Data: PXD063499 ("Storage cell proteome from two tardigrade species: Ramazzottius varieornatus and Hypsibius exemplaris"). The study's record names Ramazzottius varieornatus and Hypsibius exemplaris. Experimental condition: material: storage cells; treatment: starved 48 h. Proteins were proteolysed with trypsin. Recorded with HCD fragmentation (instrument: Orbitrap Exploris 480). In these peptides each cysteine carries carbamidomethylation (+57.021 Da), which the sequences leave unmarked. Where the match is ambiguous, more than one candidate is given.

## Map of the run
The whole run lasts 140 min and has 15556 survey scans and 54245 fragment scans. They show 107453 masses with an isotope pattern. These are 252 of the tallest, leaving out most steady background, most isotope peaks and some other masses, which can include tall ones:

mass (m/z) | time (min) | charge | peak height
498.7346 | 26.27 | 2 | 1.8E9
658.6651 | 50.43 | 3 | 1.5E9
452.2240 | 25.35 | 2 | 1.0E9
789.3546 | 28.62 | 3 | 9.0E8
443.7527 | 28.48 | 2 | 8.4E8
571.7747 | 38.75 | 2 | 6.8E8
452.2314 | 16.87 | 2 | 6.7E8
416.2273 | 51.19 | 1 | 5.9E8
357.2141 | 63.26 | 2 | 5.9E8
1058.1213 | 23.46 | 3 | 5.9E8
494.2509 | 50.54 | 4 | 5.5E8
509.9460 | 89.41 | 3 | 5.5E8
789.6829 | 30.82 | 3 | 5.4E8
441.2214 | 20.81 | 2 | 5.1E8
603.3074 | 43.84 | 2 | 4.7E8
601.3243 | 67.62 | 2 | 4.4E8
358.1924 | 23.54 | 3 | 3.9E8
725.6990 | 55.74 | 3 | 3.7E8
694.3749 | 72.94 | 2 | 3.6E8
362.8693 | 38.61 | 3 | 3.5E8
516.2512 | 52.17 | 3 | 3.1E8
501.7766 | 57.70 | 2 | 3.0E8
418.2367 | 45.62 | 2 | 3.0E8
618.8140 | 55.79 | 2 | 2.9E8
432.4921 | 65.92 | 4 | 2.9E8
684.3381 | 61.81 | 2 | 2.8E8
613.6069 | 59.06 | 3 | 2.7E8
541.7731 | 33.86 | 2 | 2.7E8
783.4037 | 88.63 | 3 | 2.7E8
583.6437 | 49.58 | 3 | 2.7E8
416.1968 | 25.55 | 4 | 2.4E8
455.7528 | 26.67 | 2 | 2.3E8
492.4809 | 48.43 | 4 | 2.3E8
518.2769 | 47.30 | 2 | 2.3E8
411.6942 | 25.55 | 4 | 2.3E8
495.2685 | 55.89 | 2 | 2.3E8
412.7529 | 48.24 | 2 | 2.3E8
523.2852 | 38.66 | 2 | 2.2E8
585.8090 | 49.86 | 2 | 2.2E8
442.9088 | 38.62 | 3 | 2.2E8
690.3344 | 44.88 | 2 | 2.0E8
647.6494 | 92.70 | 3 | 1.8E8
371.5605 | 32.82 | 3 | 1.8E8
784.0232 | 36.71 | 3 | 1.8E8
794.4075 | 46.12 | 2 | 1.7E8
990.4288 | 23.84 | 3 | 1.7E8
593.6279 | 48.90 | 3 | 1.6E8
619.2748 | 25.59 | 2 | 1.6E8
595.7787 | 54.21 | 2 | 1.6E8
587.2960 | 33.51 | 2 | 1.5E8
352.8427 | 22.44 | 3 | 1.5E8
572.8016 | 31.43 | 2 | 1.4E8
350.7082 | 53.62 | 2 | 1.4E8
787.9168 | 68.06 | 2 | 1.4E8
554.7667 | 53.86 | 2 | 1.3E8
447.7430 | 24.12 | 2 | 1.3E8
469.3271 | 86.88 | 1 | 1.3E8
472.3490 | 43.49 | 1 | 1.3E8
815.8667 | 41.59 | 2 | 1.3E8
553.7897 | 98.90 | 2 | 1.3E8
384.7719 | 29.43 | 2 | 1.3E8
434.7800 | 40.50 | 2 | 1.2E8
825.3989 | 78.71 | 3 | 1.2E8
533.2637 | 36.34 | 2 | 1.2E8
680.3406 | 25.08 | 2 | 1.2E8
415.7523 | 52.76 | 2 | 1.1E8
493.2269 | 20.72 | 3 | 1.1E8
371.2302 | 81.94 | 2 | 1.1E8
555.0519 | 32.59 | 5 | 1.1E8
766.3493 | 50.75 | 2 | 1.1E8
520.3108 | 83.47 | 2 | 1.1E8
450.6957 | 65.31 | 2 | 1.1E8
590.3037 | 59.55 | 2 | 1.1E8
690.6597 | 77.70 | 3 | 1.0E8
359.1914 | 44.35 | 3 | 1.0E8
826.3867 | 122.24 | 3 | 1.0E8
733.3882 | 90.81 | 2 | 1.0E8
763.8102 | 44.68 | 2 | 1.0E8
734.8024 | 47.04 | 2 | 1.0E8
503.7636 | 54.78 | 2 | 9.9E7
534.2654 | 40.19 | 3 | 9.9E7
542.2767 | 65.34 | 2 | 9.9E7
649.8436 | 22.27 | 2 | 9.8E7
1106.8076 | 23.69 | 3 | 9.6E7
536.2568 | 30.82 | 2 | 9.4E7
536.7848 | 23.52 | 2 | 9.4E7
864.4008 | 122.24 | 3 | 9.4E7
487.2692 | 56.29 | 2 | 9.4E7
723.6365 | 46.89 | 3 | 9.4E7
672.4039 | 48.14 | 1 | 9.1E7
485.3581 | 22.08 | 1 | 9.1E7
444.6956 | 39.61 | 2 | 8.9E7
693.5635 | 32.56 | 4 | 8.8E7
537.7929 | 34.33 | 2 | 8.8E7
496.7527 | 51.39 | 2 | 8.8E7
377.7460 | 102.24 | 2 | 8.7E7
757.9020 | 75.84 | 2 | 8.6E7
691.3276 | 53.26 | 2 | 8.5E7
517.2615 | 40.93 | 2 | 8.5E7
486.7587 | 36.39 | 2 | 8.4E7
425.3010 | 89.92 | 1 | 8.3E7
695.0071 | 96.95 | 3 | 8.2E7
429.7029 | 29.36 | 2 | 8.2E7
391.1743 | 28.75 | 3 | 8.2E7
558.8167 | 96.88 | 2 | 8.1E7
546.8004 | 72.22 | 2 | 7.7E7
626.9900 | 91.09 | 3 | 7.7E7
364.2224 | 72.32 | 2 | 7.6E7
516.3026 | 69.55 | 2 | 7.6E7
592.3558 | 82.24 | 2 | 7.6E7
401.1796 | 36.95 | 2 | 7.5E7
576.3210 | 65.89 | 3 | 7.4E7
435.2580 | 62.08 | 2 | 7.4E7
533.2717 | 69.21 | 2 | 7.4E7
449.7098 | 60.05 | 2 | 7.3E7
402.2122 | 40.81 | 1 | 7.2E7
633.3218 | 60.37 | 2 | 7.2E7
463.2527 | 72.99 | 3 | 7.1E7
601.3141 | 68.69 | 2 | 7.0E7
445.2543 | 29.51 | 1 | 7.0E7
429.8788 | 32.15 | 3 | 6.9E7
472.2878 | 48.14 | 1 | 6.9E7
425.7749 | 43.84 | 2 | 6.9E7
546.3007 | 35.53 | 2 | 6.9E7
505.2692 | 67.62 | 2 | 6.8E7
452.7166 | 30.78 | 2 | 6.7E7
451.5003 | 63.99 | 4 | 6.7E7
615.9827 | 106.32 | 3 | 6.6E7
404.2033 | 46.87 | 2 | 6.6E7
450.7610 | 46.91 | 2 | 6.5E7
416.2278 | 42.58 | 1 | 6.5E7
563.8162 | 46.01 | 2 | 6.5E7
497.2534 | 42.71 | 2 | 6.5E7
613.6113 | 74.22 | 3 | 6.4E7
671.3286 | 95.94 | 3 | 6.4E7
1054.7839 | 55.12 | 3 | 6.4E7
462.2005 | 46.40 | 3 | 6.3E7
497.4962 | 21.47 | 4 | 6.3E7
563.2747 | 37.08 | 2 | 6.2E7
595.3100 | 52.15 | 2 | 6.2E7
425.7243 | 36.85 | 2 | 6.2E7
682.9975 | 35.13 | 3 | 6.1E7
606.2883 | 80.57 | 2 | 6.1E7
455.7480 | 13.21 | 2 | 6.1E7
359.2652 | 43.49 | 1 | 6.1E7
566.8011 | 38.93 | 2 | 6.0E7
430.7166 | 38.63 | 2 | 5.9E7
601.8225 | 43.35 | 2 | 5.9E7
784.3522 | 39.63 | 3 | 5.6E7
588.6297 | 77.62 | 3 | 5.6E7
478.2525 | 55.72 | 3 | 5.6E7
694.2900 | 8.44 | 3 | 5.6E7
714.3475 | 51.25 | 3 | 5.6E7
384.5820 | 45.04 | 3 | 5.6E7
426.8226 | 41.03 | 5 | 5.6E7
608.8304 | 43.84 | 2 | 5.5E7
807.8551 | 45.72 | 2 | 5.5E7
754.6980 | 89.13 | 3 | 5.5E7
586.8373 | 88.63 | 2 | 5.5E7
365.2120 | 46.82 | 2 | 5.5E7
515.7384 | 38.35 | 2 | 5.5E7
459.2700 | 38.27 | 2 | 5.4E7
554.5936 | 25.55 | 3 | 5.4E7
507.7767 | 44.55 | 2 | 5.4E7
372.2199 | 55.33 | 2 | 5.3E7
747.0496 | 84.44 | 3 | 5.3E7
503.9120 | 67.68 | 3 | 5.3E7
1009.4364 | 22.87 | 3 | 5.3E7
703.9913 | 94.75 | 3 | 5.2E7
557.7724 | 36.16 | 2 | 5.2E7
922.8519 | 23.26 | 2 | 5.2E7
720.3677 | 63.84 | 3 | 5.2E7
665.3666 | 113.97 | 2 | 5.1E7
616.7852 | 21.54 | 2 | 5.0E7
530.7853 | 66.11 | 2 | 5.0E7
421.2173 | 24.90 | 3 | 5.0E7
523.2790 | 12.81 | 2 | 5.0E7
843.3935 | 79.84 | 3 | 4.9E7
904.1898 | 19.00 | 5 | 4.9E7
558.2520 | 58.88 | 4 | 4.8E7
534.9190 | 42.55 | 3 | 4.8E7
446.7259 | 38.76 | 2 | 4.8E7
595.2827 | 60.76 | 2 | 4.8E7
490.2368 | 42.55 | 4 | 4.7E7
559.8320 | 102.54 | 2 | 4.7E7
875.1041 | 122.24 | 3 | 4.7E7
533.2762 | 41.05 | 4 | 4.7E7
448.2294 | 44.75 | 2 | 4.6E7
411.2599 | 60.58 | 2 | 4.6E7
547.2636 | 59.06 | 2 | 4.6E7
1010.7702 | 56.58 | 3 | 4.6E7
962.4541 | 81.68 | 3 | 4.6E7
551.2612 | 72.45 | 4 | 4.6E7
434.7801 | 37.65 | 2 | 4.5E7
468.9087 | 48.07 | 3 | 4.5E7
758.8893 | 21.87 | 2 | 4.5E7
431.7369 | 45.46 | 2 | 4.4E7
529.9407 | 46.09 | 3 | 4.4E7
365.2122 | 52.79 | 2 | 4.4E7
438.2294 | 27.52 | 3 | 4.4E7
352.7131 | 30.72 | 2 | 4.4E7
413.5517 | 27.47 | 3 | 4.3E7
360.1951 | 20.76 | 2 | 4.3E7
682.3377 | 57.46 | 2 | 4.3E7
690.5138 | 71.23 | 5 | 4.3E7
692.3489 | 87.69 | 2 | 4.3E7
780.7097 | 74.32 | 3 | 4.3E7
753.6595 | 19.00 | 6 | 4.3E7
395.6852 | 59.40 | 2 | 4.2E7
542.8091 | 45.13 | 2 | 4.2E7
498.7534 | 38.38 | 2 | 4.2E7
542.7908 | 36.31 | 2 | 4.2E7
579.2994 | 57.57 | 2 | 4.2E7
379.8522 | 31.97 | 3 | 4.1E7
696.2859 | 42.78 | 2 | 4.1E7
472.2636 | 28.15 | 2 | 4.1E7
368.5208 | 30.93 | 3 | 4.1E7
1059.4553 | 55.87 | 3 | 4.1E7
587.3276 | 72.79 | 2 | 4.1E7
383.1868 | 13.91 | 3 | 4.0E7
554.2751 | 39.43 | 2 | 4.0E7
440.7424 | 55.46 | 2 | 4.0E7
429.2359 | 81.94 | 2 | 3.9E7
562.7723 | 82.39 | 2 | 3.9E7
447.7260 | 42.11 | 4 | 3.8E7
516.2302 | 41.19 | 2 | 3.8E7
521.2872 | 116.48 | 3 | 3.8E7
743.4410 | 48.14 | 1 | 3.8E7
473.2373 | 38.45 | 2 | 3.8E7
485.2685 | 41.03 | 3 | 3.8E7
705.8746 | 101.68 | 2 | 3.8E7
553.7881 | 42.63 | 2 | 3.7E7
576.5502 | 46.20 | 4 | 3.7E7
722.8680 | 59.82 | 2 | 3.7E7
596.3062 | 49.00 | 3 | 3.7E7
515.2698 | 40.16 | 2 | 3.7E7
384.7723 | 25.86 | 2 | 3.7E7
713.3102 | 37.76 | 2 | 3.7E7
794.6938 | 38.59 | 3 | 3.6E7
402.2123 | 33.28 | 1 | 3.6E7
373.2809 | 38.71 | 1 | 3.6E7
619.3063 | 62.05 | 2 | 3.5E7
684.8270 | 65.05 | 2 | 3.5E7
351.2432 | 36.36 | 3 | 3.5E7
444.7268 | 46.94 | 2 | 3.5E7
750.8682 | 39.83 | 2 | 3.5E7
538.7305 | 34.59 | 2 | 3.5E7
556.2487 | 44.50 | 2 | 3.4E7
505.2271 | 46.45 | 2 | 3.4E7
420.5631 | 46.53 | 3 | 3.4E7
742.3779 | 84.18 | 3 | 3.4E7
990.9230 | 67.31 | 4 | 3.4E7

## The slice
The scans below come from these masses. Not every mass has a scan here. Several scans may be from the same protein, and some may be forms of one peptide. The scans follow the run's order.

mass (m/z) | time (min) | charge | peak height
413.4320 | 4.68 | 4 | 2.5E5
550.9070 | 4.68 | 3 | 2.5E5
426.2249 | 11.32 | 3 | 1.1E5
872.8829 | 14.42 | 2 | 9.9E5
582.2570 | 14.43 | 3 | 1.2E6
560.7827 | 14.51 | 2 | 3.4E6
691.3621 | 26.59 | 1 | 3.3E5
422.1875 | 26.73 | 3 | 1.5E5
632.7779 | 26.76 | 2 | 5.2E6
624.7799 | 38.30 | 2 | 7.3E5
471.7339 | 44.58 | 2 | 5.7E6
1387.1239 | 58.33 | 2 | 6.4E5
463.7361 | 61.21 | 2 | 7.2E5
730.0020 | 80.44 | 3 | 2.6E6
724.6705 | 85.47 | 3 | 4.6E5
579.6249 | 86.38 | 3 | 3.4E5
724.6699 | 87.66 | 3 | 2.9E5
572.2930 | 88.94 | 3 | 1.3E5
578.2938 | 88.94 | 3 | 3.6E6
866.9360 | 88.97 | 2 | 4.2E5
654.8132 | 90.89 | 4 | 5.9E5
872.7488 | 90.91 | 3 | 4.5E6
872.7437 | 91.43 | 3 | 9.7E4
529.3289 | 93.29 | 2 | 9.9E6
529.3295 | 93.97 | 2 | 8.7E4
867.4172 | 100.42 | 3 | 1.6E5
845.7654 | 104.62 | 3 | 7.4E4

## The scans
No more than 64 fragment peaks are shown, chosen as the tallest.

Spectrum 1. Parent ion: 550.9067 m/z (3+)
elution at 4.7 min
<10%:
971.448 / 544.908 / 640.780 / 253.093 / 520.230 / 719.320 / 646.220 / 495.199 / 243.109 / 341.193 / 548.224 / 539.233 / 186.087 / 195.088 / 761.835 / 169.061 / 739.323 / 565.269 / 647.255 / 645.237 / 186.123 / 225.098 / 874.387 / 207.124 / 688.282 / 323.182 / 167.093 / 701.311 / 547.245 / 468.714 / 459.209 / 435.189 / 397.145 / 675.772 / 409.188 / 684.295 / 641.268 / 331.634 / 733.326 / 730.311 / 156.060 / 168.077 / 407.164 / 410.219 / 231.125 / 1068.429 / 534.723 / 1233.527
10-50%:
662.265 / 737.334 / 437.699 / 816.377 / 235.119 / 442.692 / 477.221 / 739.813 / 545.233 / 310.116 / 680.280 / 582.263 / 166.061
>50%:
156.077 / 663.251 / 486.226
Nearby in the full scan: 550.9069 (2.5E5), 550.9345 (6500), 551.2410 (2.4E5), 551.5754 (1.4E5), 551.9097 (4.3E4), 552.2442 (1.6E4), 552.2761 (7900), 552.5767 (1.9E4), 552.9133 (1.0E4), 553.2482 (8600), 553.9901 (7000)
What each peak is: 156.08: y1 | 167.09: GH-CO internal | 168.08: b2-H2O | 169.06: b2-NH3 | 186.09: b2 | 186.12: GK internal | 195.09: GH internal | 207.12: PH-CO internal | 225.10: b3-H2O | 235.12: PH internal | 243.11: b3 | 253.09: HD internal | 310.12: GHD internal | 323.18: y3-H2O | 331.63: b7-H2O 2+ | 341.19: y3 | 397.15: HGDS internal | 437.70: y8 2+ | 477.22: y9-H2O 2+ | 486.23: y9 2+ | 534.72: b11-H2O 2+ | 544.91: parent-H2O 3+ | 545.23: parent-NH3 3+ | 547.25: b6-H2O | 548.22: b6-NH3 | 640.78: y12 2+ | 647.26: b13-NH3 2+ | 662.27: b7-H2O | 663.25: b7-NH3 | 675.77: b14-NH3 2+ | 680.28: b7 | 719.32: y7-H2O | 733.33: y14 2+ | 737.33: y7 | 739.32: b15-H2O 2+ | 739.81: b15-NH3 2+ | 761.84: y15 2+ | 874.39: y8 | 971.45: y9 | 1068.43: b11-H2O
Likeliest peptide: QGGQGHDPHGDSHGKH
Probability correct: 95%
From: Cytochrome c oxidase subunit 6B1 (RvY_16632-1, A0A1D1VZ67)

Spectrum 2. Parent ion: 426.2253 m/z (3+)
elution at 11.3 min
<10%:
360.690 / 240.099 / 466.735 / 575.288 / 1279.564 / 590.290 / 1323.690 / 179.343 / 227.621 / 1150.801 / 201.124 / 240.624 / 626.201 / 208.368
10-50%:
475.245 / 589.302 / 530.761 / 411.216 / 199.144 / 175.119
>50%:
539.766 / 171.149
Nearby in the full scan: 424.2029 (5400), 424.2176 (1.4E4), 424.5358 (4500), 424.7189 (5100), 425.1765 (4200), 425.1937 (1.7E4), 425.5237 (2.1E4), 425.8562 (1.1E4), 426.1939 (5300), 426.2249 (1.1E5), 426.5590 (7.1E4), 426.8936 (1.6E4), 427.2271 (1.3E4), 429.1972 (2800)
What each peak is: 171.15: a2 | 175.12: y1 | 199.14: b2 | 360.69: y7 2+ | 411.22: y8 2+ | 466.74: y9-NH3 2+ | 475.25: y9 2+ | 530.76: y10-H2O 2+ | 539.77: y10 2+ | 575.29: y5-NH3 | 589.30: y11 2+
Likeliest peptide: VVEQTGASSSRR
Probability correct: 99%
From: Chitin-binding type-2 domain-containing protein (RvY_00840-1, A0A1D1UE66)

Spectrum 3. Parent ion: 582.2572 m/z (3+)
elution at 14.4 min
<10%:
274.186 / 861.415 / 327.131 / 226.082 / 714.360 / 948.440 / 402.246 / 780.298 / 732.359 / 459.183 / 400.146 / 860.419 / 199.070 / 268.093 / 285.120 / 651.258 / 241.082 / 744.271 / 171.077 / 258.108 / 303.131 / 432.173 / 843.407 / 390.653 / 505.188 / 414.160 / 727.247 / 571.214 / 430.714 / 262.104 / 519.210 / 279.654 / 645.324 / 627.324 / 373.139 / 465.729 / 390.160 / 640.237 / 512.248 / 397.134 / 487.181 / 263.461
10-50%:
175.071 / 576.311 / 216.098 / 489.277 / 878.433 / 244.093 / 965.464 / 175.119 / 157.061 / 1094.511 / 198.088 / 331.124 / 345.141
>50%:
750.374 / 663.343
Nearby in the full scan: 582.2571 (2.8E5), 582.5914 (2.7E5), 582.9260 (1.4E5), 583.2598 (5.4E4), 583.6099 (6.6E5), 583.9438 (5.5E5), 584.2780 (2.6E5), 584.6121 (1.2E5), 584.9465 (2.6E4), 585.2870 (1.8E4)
What each peak is: 157.06: b2-H2O | 175.07: b2 | 175.12: y1 | 198.09: SQ-H2O internal | 216.10: SQ internal | 244.09: b3-H2O | 258.11: QE internal | 262.10: b3 | 274.19: y2 | 279.65: y5-H2O 2+ | 285.12: SSQ-H2O internal | 303.13: SSQ internal | 327.13: SQE-H2O internal | 331.12: b4-H2O | 345.14: SQE internal | 390.16: SSSQ internal | 402.25: y3 | 430.71: y8-H2O 2+ | 432.17: SSQE internal | 489.28: y4 | 505.19: b6-H2O | 576.31: y5 | 651.26: b7 | 663.34: y6 | 732.36: y7-H2O | 750.37: y7 | 780.30: b8 | 860.42: y8-H2O | 878.43: y8 | 948.44: y9-NH3 | 965.46: y9 | 1094.51: y10
Likeliest peptide: SSSSSSQESQSSSSQVR
Probability correct: 99%
From: Chitin-binding type-2 domain-containing protein (RvY_00840-1, A0A1D1UE66)

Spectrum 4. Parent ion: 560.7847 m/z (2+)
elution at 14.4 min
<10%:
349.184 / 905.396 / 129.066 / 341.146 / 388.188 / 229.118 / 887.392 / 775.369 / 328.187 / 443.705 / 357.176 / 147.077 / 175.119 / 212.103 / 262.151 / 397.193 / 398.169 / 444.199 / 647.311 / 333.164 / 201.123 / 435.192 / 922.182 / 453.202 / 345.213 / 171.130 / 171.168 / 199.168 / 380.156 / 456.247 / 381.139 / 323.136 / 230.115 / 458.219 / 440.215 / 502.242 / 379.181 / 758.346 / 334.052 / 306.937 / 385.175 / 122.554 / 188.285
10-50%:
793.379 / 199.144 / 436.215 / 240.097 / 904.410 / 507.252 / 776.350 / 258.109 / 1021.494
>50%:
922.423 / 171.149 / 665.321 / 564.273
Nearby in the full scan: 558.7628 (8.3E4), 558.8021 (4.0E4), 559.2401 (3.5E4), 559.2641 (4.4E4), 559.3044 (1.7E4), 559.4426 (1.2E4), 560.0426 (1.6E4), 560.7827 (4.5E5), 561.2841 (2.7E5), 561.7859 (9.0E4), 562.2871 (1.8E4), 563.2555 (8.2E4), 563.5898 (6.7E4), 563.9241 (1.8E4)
Compared with scan 2, the neutral mass is about 156.10 Da lighter. Shared peaks include that scan's b2 and y1. Shifted by that mass, divided by the ion's charge: scan 2's y8 2+ to 333.16 (y7 2+ here), y9 2+ to 397.19 (y8 2+ here).
What each peak is: 129.07: GA internal | 171.15: a2 | 175.12: y1 | 199.14: b2 | 201.12: VE-CO internal | 212.10: QT-H2O internal | 229.12: VE internal | 230.12: QT internal | 240.10: EQ-H2O internal | 258.11: EQ internal | 262.15: y2 | 328.19: b3 | 333.16: y7 2+ | 349.18: y3 | 357.18: VEQ internal | 388.19: y8-H2O 2+ | 397.19: y8 2+ | 436.22: y4 | 453.20: y9-NH3 2+ | 456.25: b4 | 502.24: y10-H2O 2+ | 507.25: y5 | 564.27: y6 | 647.31: y7-H2O | 665.32: y7 | 775.37: y8-H2O | 776.35: y8-NH3 | 793.38: y8 | 904.41: y9-H2O | 905.40: y9-NH3 | 922.42: y9 | 1021.49: y10
Likeliest peptide: VVEQTGASSSR
Probability correct: 99%
From: Chitin-binding type-2 domain-containing protein (RvY_00840-1, A0A1D1UE66)

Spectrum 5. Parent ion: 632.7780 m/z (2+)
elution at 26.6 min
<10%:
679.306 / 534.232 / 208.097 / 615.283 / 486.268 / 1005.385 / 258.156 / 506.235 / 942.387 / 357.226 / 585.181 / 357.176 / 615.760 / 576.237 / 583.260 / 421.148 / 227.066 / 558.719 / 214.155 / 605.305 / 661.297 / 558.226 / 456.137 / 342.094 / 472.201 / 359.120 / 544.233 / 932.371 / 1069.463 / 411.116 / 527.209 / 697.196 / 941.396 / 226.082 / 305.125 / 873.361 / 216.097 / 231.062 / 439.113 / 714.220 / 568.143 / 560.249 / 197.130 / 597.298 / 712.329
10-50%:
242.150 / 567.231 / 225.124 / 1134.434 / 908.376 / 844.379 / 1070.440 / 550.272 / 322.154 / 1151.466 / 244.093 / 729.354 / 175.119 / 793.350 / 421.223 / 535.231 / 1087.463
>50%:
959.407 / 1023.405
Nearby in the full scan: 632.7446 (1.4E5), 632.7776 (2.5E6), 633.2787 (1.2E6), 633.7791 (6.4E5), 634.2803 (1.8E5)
What each peak is: 175.12: y1 | 214.16: a2 | 216.10: QD-CO internal | 225.12: b2-NH3 | 231.06: DD internal | 242.15: b2 | 244.09: QD internal | 258.16: y2-CH4SO | 305.13: y2-NH3 | 322.15: y2 | 357.18: b3 | 357.23: y3-CH4SO | 359.12: QDD internal | 421.22: y3 | 472.20: b4 | 486.27: y4-CH4SO | 544.23: y9-CH4SO 2+ | 550.27: y4 | 567.23: y9-H2O 2+ | 576.24: y9 2+ | 661.30: y5-H2O | 679.31: y5 | 729.35: y6-CH4SO | 793.35: y6 | 844.38: y7-CH4SO | 908.38: y7 | 959.41: y8-CH4SO | 1005.39: y8-H2O | 1023.41: y8 | 1087.46: y9-CH4SO | 1134.43: y9-NH3 | 1151.47: y9
Likeliest peptide: IQDDNEEVM(+15.99)R
Probability correct: 99%
From: Neurotransmitter-gated ion-channel ligand-binding domain-containing protein (RvY_06743-1, A0A1D1V301)

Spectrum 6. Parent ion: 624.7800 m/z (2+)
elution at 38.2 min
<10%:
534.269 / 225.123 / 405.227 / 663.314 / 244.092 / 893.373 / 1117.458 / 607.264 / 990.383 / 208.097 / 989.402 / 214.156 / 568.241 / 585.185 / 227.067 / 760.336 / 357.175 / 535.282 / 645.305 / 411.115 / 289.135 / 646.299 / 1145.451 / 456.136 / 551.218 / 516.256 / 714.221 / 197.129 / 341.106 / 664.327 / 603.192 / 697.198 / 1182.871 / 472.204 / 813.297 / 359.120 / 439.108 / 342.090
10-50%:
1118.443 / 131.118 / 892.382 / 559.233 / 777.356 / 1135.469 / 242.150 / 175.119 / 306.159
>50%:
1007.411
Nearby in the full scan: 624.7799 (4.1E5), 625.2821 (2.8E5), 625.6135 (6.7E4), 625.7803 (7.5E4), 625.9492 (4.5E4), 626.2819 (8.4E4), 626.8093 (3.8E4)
Relative to scan 5, this peptide measures about 16.00 Da lighter. Recurring here: scan 5's b2, b3, b4 and y1. Shifted by that mass: scan 5's y2 to 306.16, y3 to 405.23, y4 to 534.27, y5 to 663.31, y6 to 777.36.
What each peak is: 175.12: y1 | 214.16: a2 | 225.12: b2-NH3 | 242.15: b2 | 244.09: QD internal | 289.14: y2-NH3 | 306.16: y2 | 357.18: b3 | 359.12: QDD internal | 405.23: y3 | 472.20: b4 | 516.26: y4-H2O | 534.27: y4 | 559.23: y9-H2O 2+ | 568.24: y9 2+ | 645.31: y5-H2O | 663.31: y5 | 760.34: y6-NH3 | 777.36: y6 | 892.38: y7 | 989.40: y8-H2O | 990.38: y8-NH3 | 1007.41: y8 | 1117.46: y9-H2O | 1118.44: y9-NH3 | 1135.47: y9
Likeliest peptide: IQDDNEEVMR
Probability correct: 99%
From: Neurotransmitter-gated ion-channel ligand-binding domain-containing protein (RvY_06743-1, A0A1D1V301)

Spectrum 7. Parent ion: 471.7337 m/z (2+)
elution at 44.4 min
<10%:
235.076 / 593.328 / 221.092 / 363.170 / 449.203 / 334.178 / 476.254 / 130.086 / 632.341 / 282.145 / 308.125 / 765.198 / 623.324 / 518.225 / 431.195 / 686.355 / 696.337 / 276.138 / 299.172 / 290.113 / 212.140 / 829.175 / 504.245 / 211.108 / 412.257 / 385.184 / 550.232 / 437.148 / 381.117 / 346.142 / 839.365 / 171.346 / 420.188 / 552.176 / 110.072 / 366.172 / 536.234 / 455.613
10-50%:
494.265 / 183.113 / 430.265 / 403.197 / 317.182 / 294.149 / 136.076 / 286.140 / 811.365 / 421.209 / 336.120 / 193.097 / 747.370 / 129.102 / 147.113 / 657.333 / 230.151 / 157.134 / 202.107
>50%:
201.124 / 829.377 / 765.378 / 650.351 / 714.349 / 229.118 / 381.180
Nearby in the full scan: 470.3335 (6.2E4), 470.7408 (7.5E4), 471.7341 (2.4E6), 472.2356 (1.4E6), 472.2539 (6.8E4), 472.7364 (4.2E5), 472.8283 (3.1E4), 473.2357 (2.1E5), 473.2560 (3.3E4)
What each peak is: 129.10: y1-H2O | 130.09: y1-NH3 | 136.08: imm(Y) | 147.11: y1 | 193.10: GY-CO internal | 201.12: a2 | 211.11: b2-H2O | 221.09: GY internal | 229.12: b2 | 230.15: y2-CH4SO | 235.08: SM(+15.99) internal | 276.14: y2-H2O | 286.14: b3 | 294.15: y2 | 317.18: y3-CH4SO | 334.18: GYL internal | 336.12: DGY internal | 363.17: y3-H2O | 381.18: y3 | 421.21: a4 | 430.27: y4-CH4SO | 431.20: b4-H2O | 449.20: b4 | 476.25: y4-H2O | 494.27: y4 | 593.33: y5-CH4SO | 650.35: y6-CH4SO | 657.33: y5 | 696.34: y6-H2O | 714.35: y6 | 765.38: y7-CH4SO | 811.37: y7-H2O | 829.38: y7
Likeliest peptide: LDGYLSM(+15.99)K
Probability correct: 99%
From: Neurotransmitter-gated ion-channel ligand-binding domain-containing protein (RvY_06743-1, A0A1D1V301)

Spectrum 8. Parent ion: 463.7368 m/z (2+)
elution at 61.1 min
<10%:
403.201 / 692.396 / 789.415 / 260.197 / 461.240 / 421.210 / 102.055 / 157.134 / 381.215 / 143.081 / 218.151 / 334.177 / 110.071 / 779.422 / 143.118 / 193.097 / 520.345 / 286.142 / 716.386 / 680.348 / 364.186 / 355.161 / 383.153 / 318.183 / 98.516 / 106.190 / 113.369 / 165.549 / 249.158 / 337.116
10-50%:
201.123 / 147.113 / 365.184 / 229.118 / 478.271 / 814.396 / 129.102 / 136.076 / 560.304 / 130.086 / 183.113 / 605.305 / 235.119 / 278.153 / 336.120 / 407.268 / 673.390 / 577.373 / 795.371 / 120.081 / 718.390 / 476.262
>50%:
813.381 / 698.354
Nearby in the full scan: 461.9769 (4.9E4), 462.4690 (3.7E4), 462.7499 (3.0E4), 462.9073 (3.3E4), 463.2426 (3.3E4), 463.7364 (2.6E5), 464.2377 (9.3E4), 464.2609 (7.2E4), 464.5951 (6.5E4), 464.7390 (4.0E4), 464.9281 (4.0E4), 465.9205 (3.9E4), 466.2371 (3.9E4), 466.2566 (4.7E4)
Compared with scan 7, the neutral mass is about 15.99 Da lighter. Shared peaks include scan 7's b2, b3 and y1. Shifted by that mass: that scan's y2 to 278.15, y3 to 365.18, y4 to 478.27, y6 to 698.35, y7 to 813.38.
What each peak is: 129.10: y1-H2O | 130.09: y1-NH3 | 136.08: imm(Y) | 147.11: y1 | 201.12: a2 | 229.12: b2 | 278.15: y2 | 286.14: b3 | 334.18: GYL internal | 336.12: DGY internal | 364.19: YLS internal | 365.18: y3 | 421.21: GYLS internal | 461.24: y4-NH3 | 478.27: y4 | 680.35: y6-H2O | 698.35: y6 | 795.37: y7-H2O | 813.38: y7
Likeliest peptide: LDGYLSMK
Probability correct: 99%
From: Neurotransmitter-gated ion-channel ligand-binding domain-containing protein (RvY_06743-1, A0A1D1V301)

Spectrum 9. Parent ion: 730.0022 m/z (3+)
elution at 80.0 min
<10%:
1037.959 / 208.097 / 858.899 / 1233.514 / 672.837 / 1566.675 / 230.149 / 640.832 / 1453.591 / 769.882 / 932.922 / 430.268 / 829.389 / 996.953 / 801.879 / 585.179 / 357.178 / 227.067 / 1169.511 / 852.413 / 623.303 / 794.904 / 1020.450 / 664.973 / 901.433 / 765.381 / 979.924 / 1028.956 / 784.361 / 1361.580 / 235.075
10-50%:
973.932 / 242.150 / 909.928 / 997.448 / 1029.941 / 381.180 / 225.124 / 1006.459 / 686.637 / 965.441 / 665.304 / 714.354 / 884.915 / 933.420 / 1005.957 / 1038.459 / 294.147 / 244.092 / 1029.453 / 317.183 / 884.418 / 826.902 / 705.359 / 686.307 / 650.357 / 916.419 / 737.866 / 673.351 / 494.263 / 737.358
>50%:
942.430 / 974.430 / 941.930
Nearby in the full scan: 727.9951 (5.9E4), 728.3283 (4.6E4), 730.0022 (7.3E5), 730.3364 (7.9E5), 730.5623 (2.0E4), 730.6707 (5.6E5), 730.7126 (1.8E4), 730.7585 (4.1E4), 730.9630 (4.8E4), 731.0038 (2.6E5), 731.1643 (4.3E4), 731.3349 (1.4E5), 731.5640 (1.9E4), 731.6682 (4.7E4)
Relative to scan 5, the neutral mass is about 923.44 Da heavier. The peaks in common include scan 5's b2 and b3. Shifted by that mass, divided by the ion's charge: scan 5's y9 2+ to 1037.96 (y17 2+ here).
What each peak is: 225.12: b2-NH3 | 230.15: y2-CH4SO | 242.15: b2 | 294.15: y2 | 317.18: y3-CH4SO | 357.18: b3 | 381.18: y3 | 430.27: y4-CH4SO | 494.26: y4 | 623.30: y10 2+ | 672.84: y11 2+ | 705.36: y12-CH4SO 2+ | 714.35: y6 | 737.36: y12 2+ | 737.87: y12 2+ 13C | 765.38: y7-CH4SO | 769.88: y13-CH4SO 2+ | 801.88: y13 2+ | 826.90: y14-CH4SO 2+ | 858.90: y14 2+ | 884.42: y15-CH4SO 2+ | 884.92: y15-CH4SO 2+ 13C | 916.42: y15 2+ | 941.93: y16-CH4SO 2+ | 942.43: y16-CH4SO 2+ 13C | 973.93: y16 2+ | 974.43: y16 2+ 13C | 1005.96: y17-CH4SO 2+ | 1006.46: y17-CH4SO 2+ 13C | 1028.96: y17-H2O 2+ | 1029.45: y17-NH3 2+ | 1037.96: y17 2+ | 1038.46: y17 2+ 13C
Likeliest peptide: IQDDNEEVM(+15.99)RLDGYLSM(+15.99)K
Probability correct: 99%
From: Neurotransmitter-gated ion-channel ligand-binding domain-containing protein (RvY_06743-1, A0A1D1V301)

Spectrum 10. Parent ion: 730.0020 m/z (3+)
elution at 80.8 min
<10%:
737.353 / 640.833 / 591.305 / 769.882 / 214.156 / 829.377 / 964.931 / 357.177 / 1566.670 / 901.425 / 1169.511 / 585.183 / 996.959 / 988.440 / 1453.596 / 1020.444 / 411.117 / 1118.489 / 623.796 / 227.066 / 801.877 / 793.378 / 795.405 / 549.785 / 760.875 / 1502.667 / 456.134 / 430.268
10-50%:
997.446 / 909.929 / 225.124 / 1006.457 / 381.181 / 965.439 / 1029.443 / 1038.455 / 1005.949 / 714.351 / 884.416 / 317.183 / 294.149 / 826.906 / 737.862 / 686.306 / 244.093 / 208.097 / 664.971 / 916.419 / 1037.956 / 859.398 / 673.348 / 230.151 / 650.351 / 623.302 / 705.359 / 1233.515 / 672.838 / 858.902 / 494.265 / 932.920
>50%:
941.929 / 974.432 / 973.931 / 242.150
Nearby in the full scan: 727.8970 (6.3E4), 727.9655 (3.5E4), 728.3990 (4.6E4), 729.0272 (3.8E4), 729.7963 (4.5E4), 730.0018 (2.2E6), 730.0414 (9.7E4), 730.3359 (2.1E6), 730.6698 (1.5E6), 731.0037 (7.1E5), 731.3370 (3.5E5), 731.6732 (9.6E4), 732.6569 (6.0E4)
The same precursor as scan 9. Recurring here: that scan's y10 2+, y11 2+, y12 2+, y13 2+, y14 2+, y15 2+, y16 2+ and y17 2+.
What each peak is: 214.16: a2 | 225.12: b2-NH3 | 230.15: y2-CH4SO | 242.15: b2 | 294.15: y2 | 317.18: y3-CH4SO | 357.18: b3 | 381.18: y3 | 430.27: y4-CH4SO | 494.27: y4 | 549.79: y9 2+ | 591.31: y10-CH4SO 2+ | 623.30: y10 2+ | 640.83: y11-CH4SO 2+ | 650.35: y6-CH4SO | 672.84: y11 2+ | 705.36: y12-CH4SO 2+ | 714.35: y6 | 737.35: y12 2+ | 769.88: y13-CH4SO 2+ | 801.88: y13 2+ | 826.91: y14-CH4SO 2+ | 829.38: y7 | 858.90: y14 2+ | 859.40: y14 2+ 13C | 884.42: y15-CH4SO 2+ | 916.42: y15 2+ | 941.93: y16-CH4SO 2+ | 964.93: y16-H2O 2+ | 973.93: y16 2+ | 974.43: y16 2+ 13C | 1029.44: y17-NH3 2+ | 1037.96: y17 2+ | 1038.46: y17 2+ 13C
Likeliest peptide: IQDDNEEVM(+15.99)RLDGYLSM(+15.99)K
Probability correct: 99%
From: Neurotransmitter-gated ion-channel ligand-binding domain-containing protein (RvY_06743-1, A0A1D1V301)

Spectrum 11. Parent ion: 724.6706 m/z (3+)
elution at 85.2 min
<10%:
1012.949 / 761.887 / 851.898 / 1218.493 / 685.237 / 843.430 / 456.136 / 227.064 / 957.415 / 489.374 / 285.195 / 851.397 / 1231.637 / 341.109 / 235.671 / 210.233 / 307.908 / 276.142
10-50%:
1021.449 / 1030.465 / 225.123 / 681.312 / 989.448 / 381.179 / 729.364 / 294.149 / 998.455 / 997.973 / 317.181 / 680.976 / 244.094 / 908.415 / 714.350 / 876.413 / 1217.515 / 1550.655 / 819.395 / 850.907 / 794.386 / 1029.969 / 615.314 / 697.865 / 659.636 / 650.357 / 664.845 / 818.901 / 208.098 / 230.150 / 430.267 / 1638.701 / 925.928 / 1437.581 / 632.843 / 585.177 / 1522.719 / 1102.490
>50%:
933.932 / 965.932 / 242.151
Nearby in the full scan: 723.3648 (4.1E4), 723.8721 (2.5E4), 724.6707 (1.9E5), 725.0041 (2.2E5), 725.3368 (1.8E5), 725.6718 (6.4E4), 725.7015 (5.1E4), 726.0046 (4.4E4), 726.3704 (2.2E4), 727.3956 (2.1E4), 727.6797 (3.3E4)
Relative to scan 10, this peptide measures about 15.99 Da lighter. Shared peaks include scan 10's b2, y2, y3 and y6. Moved by the same mass, divided by the ion's charge: that scan's y10 2+ to 615.31, y11 2+ to 664.85, y12 2+ to 729.36, y14 2+ to 850.91, y15 2+ to 908.42.
What each peak is: 225.12: b2-NH3 | 230.15: y2-CH4SO | 242.15: b2 | 294.15: y2 | 317.18: y3-CH4SO | 381.18: y3 | 430.27: y4-CH4SO | 615.31: y10 2+ | 632.84: y11-CH4SO 2+ | 650.36: y6-CH4SO | 664.85: y11 2+ | 714.35: y6 | 729.36: y12 2+ | 818.90: y14-CH4SO 2+ | 819.40: y14-CH4SO 2+ 13C | 850.91: y14 2+ | 908.42: y15 2+ | 933.93: y16-CH4SO 2+ | 957.42: y16-NH3 2+ | 965.93: y16 2+ | 1021.45: y17-NH3 2+ | 1029.97: y17 2+
Likeliest peptide: IQDDNEEVMRLDGYLSM(+15.99)K
Probability correct: 99%
From: Neurotransmitter-gated ion-channel ligand-binding domain-containing protein (RvY_06743-1, A0A1D1V301)

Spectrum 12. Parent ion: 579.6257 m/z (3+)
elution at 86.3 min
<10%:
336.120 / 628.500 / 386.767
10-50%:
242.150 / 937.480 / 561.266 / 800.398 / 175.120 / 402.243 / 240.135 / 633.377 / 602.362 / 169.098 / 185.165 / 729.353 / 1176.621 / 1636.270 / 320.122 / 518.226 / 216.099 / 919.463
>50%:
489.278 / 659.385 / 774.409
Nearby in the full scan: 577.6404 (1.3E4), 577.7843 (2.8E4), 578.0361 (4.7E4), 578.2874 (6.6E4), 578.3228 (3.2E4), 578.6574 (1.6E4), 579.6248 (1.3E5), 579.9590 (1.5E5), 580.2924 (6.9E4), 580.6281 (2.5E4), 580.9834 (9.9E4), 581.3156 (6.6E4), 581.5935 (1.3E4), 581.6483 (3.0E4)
What each peak is: 169.10: PA internal | 175.12: y1 | 216.10: SQ internal | 240.14: PAA internal | 242.15: b2 | 320.12: W(+3.99)E internal | 336.12: YDG internal | 402.24: y3 | 489.28: y4 | 518.23: PAAYD internal | 561.27: b4 | 602.36: y5 | 659.39: y6 | 729.35: b6 | 774.41: y7 | 800.40: b7 | 919.46: y8-H2O | 937.48: y8
Likeliest peptide: LQW(+3.99)EPAAYDGISQVR
Probability correct: 85%
From: Neurotransmitter-gated ion-channel ligand-binding domain-containing protein (RvY_06743-1, A0A1D1V301)

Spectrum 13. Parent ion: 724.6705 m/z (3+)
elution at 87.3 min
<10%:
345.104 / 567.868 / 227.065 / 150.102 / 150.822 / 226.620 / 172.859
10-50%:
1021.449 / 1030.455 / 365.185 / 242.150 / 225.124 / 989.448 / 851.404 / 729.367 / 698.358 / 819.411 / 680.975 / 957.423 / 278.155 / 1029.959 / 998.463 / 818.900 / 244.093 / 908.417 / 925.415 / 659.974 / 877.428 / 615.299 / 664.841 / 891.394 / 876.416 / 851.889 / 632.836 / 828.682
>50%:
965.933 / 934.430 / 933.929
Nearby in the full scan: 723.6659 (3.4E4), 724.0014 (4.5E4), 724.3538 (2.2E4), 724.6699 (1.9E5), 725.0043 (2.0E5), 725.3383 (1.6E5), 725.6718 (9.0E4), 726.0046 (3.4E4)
Same precursor as scan 11, but 2 min later. A modification may sit on another residue here, which would move the fragments between the two sites. Recurring here: that scan's b2, y10 2+, y11 2+, y12 2+, y15 2+, y16 2+ and y17 2+.
What each peak is: 225.12: b2-NH3 | 242.15: b2 | 244.09: QD internal | 278.16: y2 | 345.10: DDN internal | 365.19: y3 | 615.30: y10 2+ | 664.84: y11 2+ | 698.36: y6 | 729.37: y12 2+ | 876.42: y15-CH4SO 2+ | 908.42: y15 2+ | 933.93: y16-CH4SO 2+ | 934.43: y16-CH4SO 2+ 13C | 957.42: y16-NH3 2+ | 965.93: y16 2+ | 1021.45: y17-NH3 2+ | 1029.96: y17 2+
Likeliest peptide: IQDDNEEVM(+15.99)RLDGYLSMK
Probability correct: 99%
From: Neurotransmitter-gated ion-channel ligand-binding domain-containing protein (RvY_06743-1, A0A1D1V301)

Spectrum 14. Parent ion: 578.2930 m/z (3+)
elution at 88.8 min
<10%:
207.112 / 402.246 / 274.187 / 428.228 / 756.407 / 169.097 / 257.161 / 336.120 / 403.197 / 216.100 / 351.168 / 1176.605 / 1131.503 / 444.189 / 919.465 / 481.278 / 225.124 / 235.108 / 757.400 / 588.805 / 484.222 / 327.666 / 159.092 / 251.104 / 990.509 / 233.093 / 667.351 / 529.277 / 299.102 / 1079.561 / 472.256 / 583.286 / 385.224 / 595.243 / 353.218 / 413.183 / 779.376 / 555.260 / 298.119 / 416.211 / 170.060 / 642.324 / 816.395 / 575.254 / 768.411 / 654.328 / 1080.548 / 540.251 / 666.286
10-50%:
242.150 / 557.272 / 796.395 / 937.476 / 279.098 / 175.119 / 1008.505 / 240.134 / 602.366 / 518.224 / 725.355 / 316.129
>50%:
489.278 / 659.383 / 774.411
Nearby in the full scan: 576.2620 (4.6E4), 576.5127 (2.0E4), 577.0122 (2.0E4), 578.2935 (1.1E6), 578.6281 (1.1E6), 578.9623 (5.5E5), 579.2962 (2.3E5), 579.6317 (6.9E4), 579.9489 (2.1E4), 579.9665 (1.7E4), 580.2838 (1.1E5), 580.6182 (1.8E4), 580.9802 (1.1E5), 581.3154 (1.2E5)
Against scan 12, this peptide measures about 4.00 Da lighter. The peaks in common include that scan's b2, y1, y3, y4, y5, y6, y7 and y8. Moved by the same mass: scan 12's b4 to 557.27, b6 to 725.36, b7 to 796.40.
What each peak is: 159.09: imm(W) | 169.10: PA internal | 175.12: y1 | 207.11: AY-CO internal | 216.10: SQ internal | 225.12: b2-NH3 | 235.11: AY internal | 240.13: PAA internal | 242.15: b2 | 251.10: YD-CO internal | 257.16: y2-NH3 | 274.19: y2 | 279.10: YD internal | 298.12: WE-H2O internal | 316.13: WE internal | 336.12: YDG internal | 385.22: y3-NH3 | 402.25: y3 | 403.20: PAAY internal | 413.18: WEP internal | 428.23: b3 | 444.19: QWE internal | 472.26: y4-NH3 | 484.22: WEPA internal | 489.28: y4 | 518.22: PAAYD internal | 529.28: a4 | 540.25: b4-NH3 | 557.27: b4 | 588.81: y11 2+ | 602.37: y5 | 654.33: b5 | 659.38: y6 | 725.36: b6 | 756.41: y7-H2O | 774.41: y7 | 779.38: b7-NH3 | 796.40: b7 | 919.47: y8-H2O | 937.48: y8 | 990.51: y9-H2O | 1008.51: y9 | 1079.56: y10 | 1131.50: b10 | 1176.61: y11
Likeliest peptide: LQWEPAAYDGISQVR
Probability correct: 99%
From: Neurotransmitter-gated ion-channel ligand-binding domain-containing protein (RvY_06743-1, A0A1D1V301)

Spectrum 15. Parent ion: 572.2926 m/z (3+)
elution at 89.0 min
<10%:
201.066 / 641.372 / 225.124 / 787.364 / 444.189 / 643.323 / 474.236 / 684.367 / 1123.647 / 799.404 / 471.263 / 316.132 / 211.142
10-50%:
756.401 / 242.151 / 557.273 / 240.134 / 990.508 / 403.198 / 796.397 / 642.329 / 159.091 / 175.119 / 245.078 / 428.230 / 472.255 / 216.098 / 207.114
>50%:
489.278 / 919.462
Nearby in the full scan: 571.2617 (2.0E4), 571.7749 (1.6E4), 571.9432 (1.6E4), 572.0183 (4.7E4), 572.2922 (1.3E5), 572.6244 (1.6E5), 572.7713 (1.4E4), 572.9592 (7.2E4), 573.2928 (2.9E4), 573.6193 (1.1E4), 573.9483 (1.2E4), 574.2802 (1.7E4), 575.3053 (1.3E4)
Compared with scan 14, the neutral mass is about 18.00 Da lighter. The peaks in common include that scan's b2, b3, b4, b7, y1 and y4. Moved by the same mass: scan 14's y7 to 756.40, y8 to 919.46, y9 to 990.51.
What each peak is: 159.09: imm(W) | 175.12: y1 | 216.10: SQ internal | 225.12: b2-NH3 | 240.13: PAA internal | 242.15: b2 | 316.13: WE internal | 403.20: PAAY internal | 428.23: b3 | 444.19: QWE internal | 471.26: y4-H2O | 472.26: y4-NH3 | 489.28: y4 | 557.27: b4 | 641.37: y6-H2O | 756.40: y7 | 796.40: b7 | 919.46: y8 | 990.51: y9
Likeliest peptide: LQWEPAAYD(-18.01)GISQVR
Probability correct: 60%
From: Neurotransmitter-gated ion-channel ligand-binding domain-containing protein (RvY_06743-1, A0A1D1V301), if the peptide is right

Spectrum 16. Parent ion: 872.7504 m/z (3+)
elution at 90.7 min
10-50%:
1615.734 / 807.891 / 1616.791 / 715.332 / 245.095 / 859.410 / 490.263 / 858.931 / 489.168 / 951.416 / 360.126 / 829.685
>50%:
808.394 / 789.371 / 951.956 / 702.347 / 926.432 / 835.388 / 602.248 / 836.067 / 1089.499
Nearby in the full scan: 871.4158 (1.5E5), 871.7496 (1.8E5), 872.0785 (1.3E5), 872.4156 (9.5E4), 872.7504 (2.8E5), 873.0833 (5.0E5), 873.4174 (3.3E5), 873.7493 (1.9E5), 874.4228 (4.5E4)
What each peak is: 245.10: PM(+15.99) internal | 489.17: PM(+15.99)DE internal | 490.26: y4 | 602.25: b5 | 702.35: y6 | 715.33: b6 | 789.37: y7 | 807.89: y14 2+ | 926.43: y8 | 1089.50: y9
Likeliest peptide: IPM(+15.99)DEIWTPDLTVYHSPDSQQK
Probability correct: 90%
From: Neurotransmitter-gated ion-channel ligand-binding domain-containing protein (RvY_06743-1, A0A1D1V301)

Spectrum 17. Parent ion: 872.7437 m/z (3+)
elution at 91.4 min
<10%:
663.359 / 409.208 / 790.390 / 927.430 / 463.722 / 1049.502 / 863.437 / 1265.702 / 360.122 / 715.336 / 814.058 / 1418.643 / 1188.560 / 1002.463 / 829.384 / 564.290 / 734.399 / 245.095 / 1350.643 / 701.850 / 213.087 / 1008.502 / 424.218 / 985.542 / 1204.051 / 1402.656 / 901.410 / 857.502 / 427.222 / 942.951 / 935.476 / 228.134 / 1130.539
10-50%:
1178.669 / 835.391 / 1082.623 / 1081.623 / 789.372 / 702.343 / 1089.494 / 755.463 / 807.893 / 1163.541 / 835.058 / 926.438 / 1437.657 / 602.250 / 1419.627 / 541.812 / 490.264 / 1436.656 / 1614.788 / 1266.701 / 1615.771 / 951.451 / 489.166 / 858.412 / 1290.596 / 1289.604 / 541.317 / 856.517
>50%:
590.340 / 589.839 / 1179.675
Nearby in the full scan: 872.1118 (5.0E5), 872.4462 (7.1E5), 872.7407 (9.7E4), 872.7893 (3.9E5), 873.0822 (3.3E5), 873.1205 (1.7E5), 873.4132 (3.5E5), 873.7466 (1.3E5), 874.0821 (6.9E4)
The same precursor as scan 16. The peaks in common include that scan's b5, b6, y4, y6, y7, y8, y9 and y14 2+.
What each peak is: 360.12: PM(+15.99)D internal | 409.21: b4-CH4SO | 427.22: TPDL internal | 463.72: y8 2+ | 489.17: PM(+15.99)DE internal | 490.26: y4 | 602.25: b5 | 701.85: y12 2+ | 702.34: y6 | 715.34: b6 | 789.37: y7 | 807.89: y14 2+ | 835.06: y21 3+ | 835.39: y21 3+ 13C | 858.41: y15 2+ | 901.41: b7 | 926.44: y8 | 942.95: y16-NH3 2+ | 951.45: y16 2+ | 1002.46: b8 | 1089.49: y9 | 1188.56: y10 | 1289.60: y11 | 1614.79: y14
Likeliest peptide: IPM(+15.99)DEIWTPDLTVYHSPDSQQK
Probability correct: 90%
From: Neurotransmitter-gated ion-channel ligand-binding domain-containing protein (RvY_06743-1, A0A1D1V301)
Apparently also in the isolation window: VQQAHVAEADNWSPPQTPALWIR/3 at m/z 872.11, with 228.13: b2 | 564.29: b5 | 663.36: b6 | 734.40: b7 | 863.44: b8 | 1049.50: b10 | 1081.62: y9 | 1163.54: b11 | 1178.67: y10 | 1265.70: y11 | 1436.66: b13

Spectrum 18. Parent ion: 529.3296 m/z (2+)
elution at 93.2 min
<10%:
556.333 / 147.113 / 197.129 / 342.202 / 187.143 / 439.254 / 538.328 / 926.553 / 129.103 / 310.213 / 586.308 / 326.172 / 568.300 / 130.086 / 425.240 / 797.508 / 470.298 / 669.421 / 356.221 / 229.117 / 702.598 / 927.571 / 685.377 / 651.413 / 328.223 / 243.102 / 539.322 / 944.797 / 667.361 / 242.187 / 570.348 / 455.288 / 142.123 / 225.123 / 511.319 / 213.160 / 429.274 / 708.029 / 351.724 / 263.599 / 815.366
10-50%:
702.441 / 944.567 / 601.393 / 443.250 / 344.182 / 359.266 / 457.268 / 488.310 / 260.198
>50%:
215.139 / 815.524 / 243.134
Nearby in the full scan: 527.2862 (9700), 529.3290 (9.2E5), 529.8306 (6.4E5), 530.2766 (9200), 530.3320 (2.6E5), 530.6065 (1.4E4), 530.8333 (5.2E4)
What each peak is: 129.10: y1-H2O | 130.09: y1-NH3 | 147.11: y1 | 213.16: VL internal | 215.14: a2 | 225.12: b2-H2O | 229.12: EV internal | 242.19: y2-H2O | 243.13: b2 | 260.20: y2 | 326.17: EIT-H2O internal | 328.22: a3 | 342.20: LEV internal | 344.18: EIT internal | 351.72: y6 2+ | 356.22: b3 | 359.27: y3 | 429.27: a4 | 439.25: b4-H2O | 443.25: TLEV internal | 455.29: LEVL internal | 457.27: b4 | 470.30: y4-H2O | 488.31: y4 | 570.35: b5 | 601.39: y5 | 702.44: y6 | 797.51: y7-H2O | 815.52: y7 | 926.55: y8-H2O | 944.57: y8
Likeliest peptide: LEITLEVLK
Probability correct: 99%
From: Neurotransmitter-gated ion-channel ligand-binding domain-containing protein (RvY_06743-1, A0A1D1V301)

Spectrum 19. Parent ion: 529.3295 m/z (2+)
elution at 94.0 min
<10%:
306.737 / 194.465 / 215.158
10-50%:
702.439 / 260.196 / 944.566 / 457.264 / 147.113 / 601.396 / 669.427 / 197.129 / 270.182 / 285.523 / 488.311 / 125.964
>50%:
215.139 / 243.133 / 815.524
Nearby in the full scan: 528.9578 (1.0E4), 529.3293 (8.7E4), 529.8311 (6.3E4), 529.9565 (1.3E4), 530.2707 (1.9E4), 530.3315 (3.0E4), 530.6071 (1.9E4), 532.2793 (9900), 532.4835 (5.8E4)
Same precursor as scan 18. The peaks in common include that scan's b4, y1, y2, y4, y5, y6, y7 and y8.
What each peak is: 147.11: y1 | 215.14: a2 | 243.13: b2 | 260.20: y2 | 457.26: b4 | 488.31: y4 | 601.40: y5 | 702.44: y6 | 815.52: y7 | 944.57: y8
Likeliest peptide: LEITLEVLK
Probability correct: 99%
From: Neurotransmitter-gated ion-channel ligand-binding domain-containing protein (RvY_06743-1, A0A1D1V301)

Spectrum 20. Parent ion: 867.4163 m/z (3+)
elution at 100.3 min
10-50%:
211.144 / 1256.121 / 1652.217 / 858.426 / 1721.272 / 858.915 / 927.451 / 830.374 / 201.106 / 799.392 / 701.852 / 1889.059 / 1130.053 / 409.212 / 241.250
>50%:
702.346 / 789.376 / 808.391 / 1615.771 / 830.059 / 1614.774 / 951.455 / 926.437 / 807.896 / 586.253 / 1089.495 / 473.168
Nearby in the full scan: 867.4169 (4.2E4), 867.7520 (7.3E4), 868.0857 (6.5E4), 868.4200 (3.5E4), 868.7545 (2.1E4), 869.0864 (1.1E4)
Relative to scan 17, this peptide measures about 15.98 Da lighter. The peaks in common include that scan's y7, y8, y9, y12 2+, y14, y14 2+, y15 2+ and y16 2+.
What each peak is: 211.14: b2 | 473.17: PMDE internal | 586.25: b5 | 701.85: y12 2+ | 702.35: y6 | 789.38: y7 | 799.39: y14-NH3 2+ | 807.90: y14 2+ | 808.39: y14 2+ 13C | 858.43: y15 2+ | 926.44: y8 | 951.46: y16 2+ | 1089.50: y9 | 1130.05: y19 2+ | 1614.77: y14 | 1615.77: y14 13C
Likeliest peptide: IPMDEIWTPDLTVYHSPDSQQK
Probability correct: 99%
From: Neurotransmitter-gated ion-channel ligand-binding domain-containing protein (RvY_06743-1, A0A1D1V301)

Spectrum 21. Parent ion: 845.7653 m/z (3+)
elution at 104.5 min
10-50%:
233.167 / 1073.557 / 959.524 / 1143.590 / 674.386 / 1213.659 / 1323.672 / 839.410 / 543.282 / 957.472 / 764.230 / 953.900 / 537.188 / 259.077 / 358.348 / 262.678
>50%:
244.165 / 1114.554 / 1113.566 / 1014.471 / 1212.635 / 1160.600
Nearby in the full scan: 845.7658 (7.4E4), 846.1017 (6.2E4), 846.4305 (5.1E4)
What each peak is: 233.17: a2 | 244.17: y2 | 674.39: y5 | 957.47: b8 | 959.52: y8 | 1014.47: b9 | 1073.56: y9 | 1113.57: b10 | 1143.59: y10-NH3 | 1160.60: y10 | 1212.64: b11 | 1323.67: y11
Likeliest peptide: LFSEEHTIGVVYSNGDLLW(+31.99)VPK
Probability correct: 40%
From: Neurotransmitter-gated ion-channel ligand-binding domain-containing protein (RvY_06743-1, A0A1D1V301), if the peptide is right

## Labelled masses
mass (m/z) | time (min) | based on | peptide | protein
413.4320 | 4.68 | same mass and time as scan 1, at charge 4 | QGGQGHDPHGDSHGKH | Cytochrome c oxidase subunit 6B1 (A0A1D1VZ67)
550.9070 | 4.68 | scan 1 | QGGQGHDPHGDSHGKH | Cytochrome c oxidase subunit 6B1 (A0A1D1VZ67)
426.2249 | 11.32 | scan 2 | VVEQTGASSSRR | Chitin-binding type-2 domain-containing protein (A0A1D1UE66)
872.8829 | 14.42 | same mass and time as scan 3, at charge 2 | SSSSSSQESQSSSSQVR | Chitin-binding type-2 domain-containing protein (A0A1D1UE66)
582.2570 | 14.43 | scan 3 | SSSSSSQESQSSSSQVR | Chitin-binding type-2 domain-containing protein (A0A1D1UE66)
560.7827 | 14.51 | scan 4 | VVEQTGASSSR | Chitin-binding type-2 domain-containing protein (A0A1D1UE66)
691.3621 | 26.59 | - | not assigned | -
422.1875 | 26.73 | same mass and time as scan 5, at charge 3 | IQDDNEEVM(+15.99)R | Neurotransmitter-gated ion-channel ligand-binding domain-containing protein (A0A1D1V301)
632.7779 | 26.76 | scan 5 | IQDDNEEVM(+15.99)R | Neurotransmitter-gated ion-channel ligand-binding domain-containing protein (A0A1D1V301)
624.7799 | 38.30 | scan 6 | IQDDNEEVMR | Neurotransmitter-gated ion-channel ligand-binding domain-containing protein (A0A1D1V301)
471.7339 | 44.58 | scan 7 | LDGYLSM(+15.99)K | Neurotransmitter-gated ion-channel ligand-binding domain-containing protein (A0A1D1V301)
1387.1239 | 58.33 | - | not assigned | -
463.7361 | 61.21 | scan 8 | LDGYLSMK | Neurotransmitter-gated ion-channel ligand-binding domain-containing protein (A0A1D1V301)
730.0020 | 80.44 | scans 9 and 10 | IQDDNEEVM(+15.99)RLDGYLSM(+15.99)K | Neurotransmitter-gated ion-channel ligand-binding domain-containing protein (A0A1D1V301)
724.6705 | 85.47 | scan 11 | IQDDNEEVMRLDGYLSM(+15.99)K | Neurotransmitter-gated ion-channel ligand-binding domain-containing protein (A0A1D1V301)
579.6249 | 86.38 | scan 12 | LQW(+3.99)EPAAYDGISQVR | Neurotransmitter-gated ion-channel ligand-binding domain-containing protein (A0A1D1V301)
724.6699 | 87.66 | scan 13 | IQDDNEEVM(+15.99)RLDGYLSMK | Neurotransmitter-gated ion-channel ligand-binding domain-containing protein (A0A1D1V301)
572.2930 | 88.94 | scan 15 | LQWEPAAYD(-18.01)GISQVR (uncertain) | Neurotransmitter-gated ion-channel ligand-binding domain-containing protein (A0A1D1V301), if the peptide is right
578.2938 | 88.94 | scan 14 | LQWEPAAYDGISQVR | Neurotransmitter-gated ion-channel ligand-binding domain-containing protein (A0A1D1V301)
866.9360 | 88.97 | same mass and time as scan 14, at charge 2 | LQWEPAAYDGISQVR | Neurotransmitter-gated ion-channel ligand-binding domain-containing protein (A0A1D1V301)
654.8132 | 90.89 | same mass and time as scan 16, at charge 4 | IPM(+15.99)DEIWTPDLTVYHSPDSQQK | Neurotransmitter-gated ion-channel ligand-binding domain-containing protein (A0A1D1V301)
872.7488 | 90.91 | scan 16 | IPM(+15.99)DEIWTPDLTVYHSPDSQQK | Neurotransmitter-gated ion-channel ligand-binding domain-containing protein (A0A1D1V301)
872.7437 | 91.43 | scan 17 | IPM(+15.99)DEIWTPDLTVYHSPDSQQK | Neurotransmitter-gated ion-channel ligand-binding domain-containing protein (A0A1D1V301)
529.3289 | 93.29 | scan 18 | LEITLEVLK | Neurotransmitter-gated ion-channel ligand-binding domain-containing protein (A0A1D1V301)
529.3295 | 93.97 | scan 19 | LEITLEVLK | Neurotransmitter-gated ion-channel ligand-binding domain-containing protein (A0A1D1V301)
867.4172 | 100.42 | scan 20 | IPMDEIWTPDLTVYHSPDSQQK | Neurotransmitter-gated ion-channel ligand-binding domain-containing protein (A0A1D1V301)
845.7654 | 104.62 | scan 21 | LFSEEHTIGVVYSNGDLLW(+31.99)VPK (only a guess) | Neurotransmitter-gated ion-channel ligand-binding domain-containing protein (A0A1D1V301), if the peptide is right

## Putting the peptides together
- Scans 2, 3 and 4: 3 peptides of Chitin-binding type-2 domain-containing protein (RvY_00840-1, A0A1D1UE66). These scans cover residues 158-169 and 175-191 of its 215 residues.
- Scans 5, 6, 7, 8, 9, 10, 11, 12, 13, 14, 16, 17, 18, 19 and 20: 6 peptides of Neurotransmitter-gated ion-channel ligand-binding domain-containing protein (RvY_06743-1, A0A1D1V301). These scans cover residues 69-86, 92-128 and 228-236 of its 240 residues. Scans 15 and 21 may belong here too.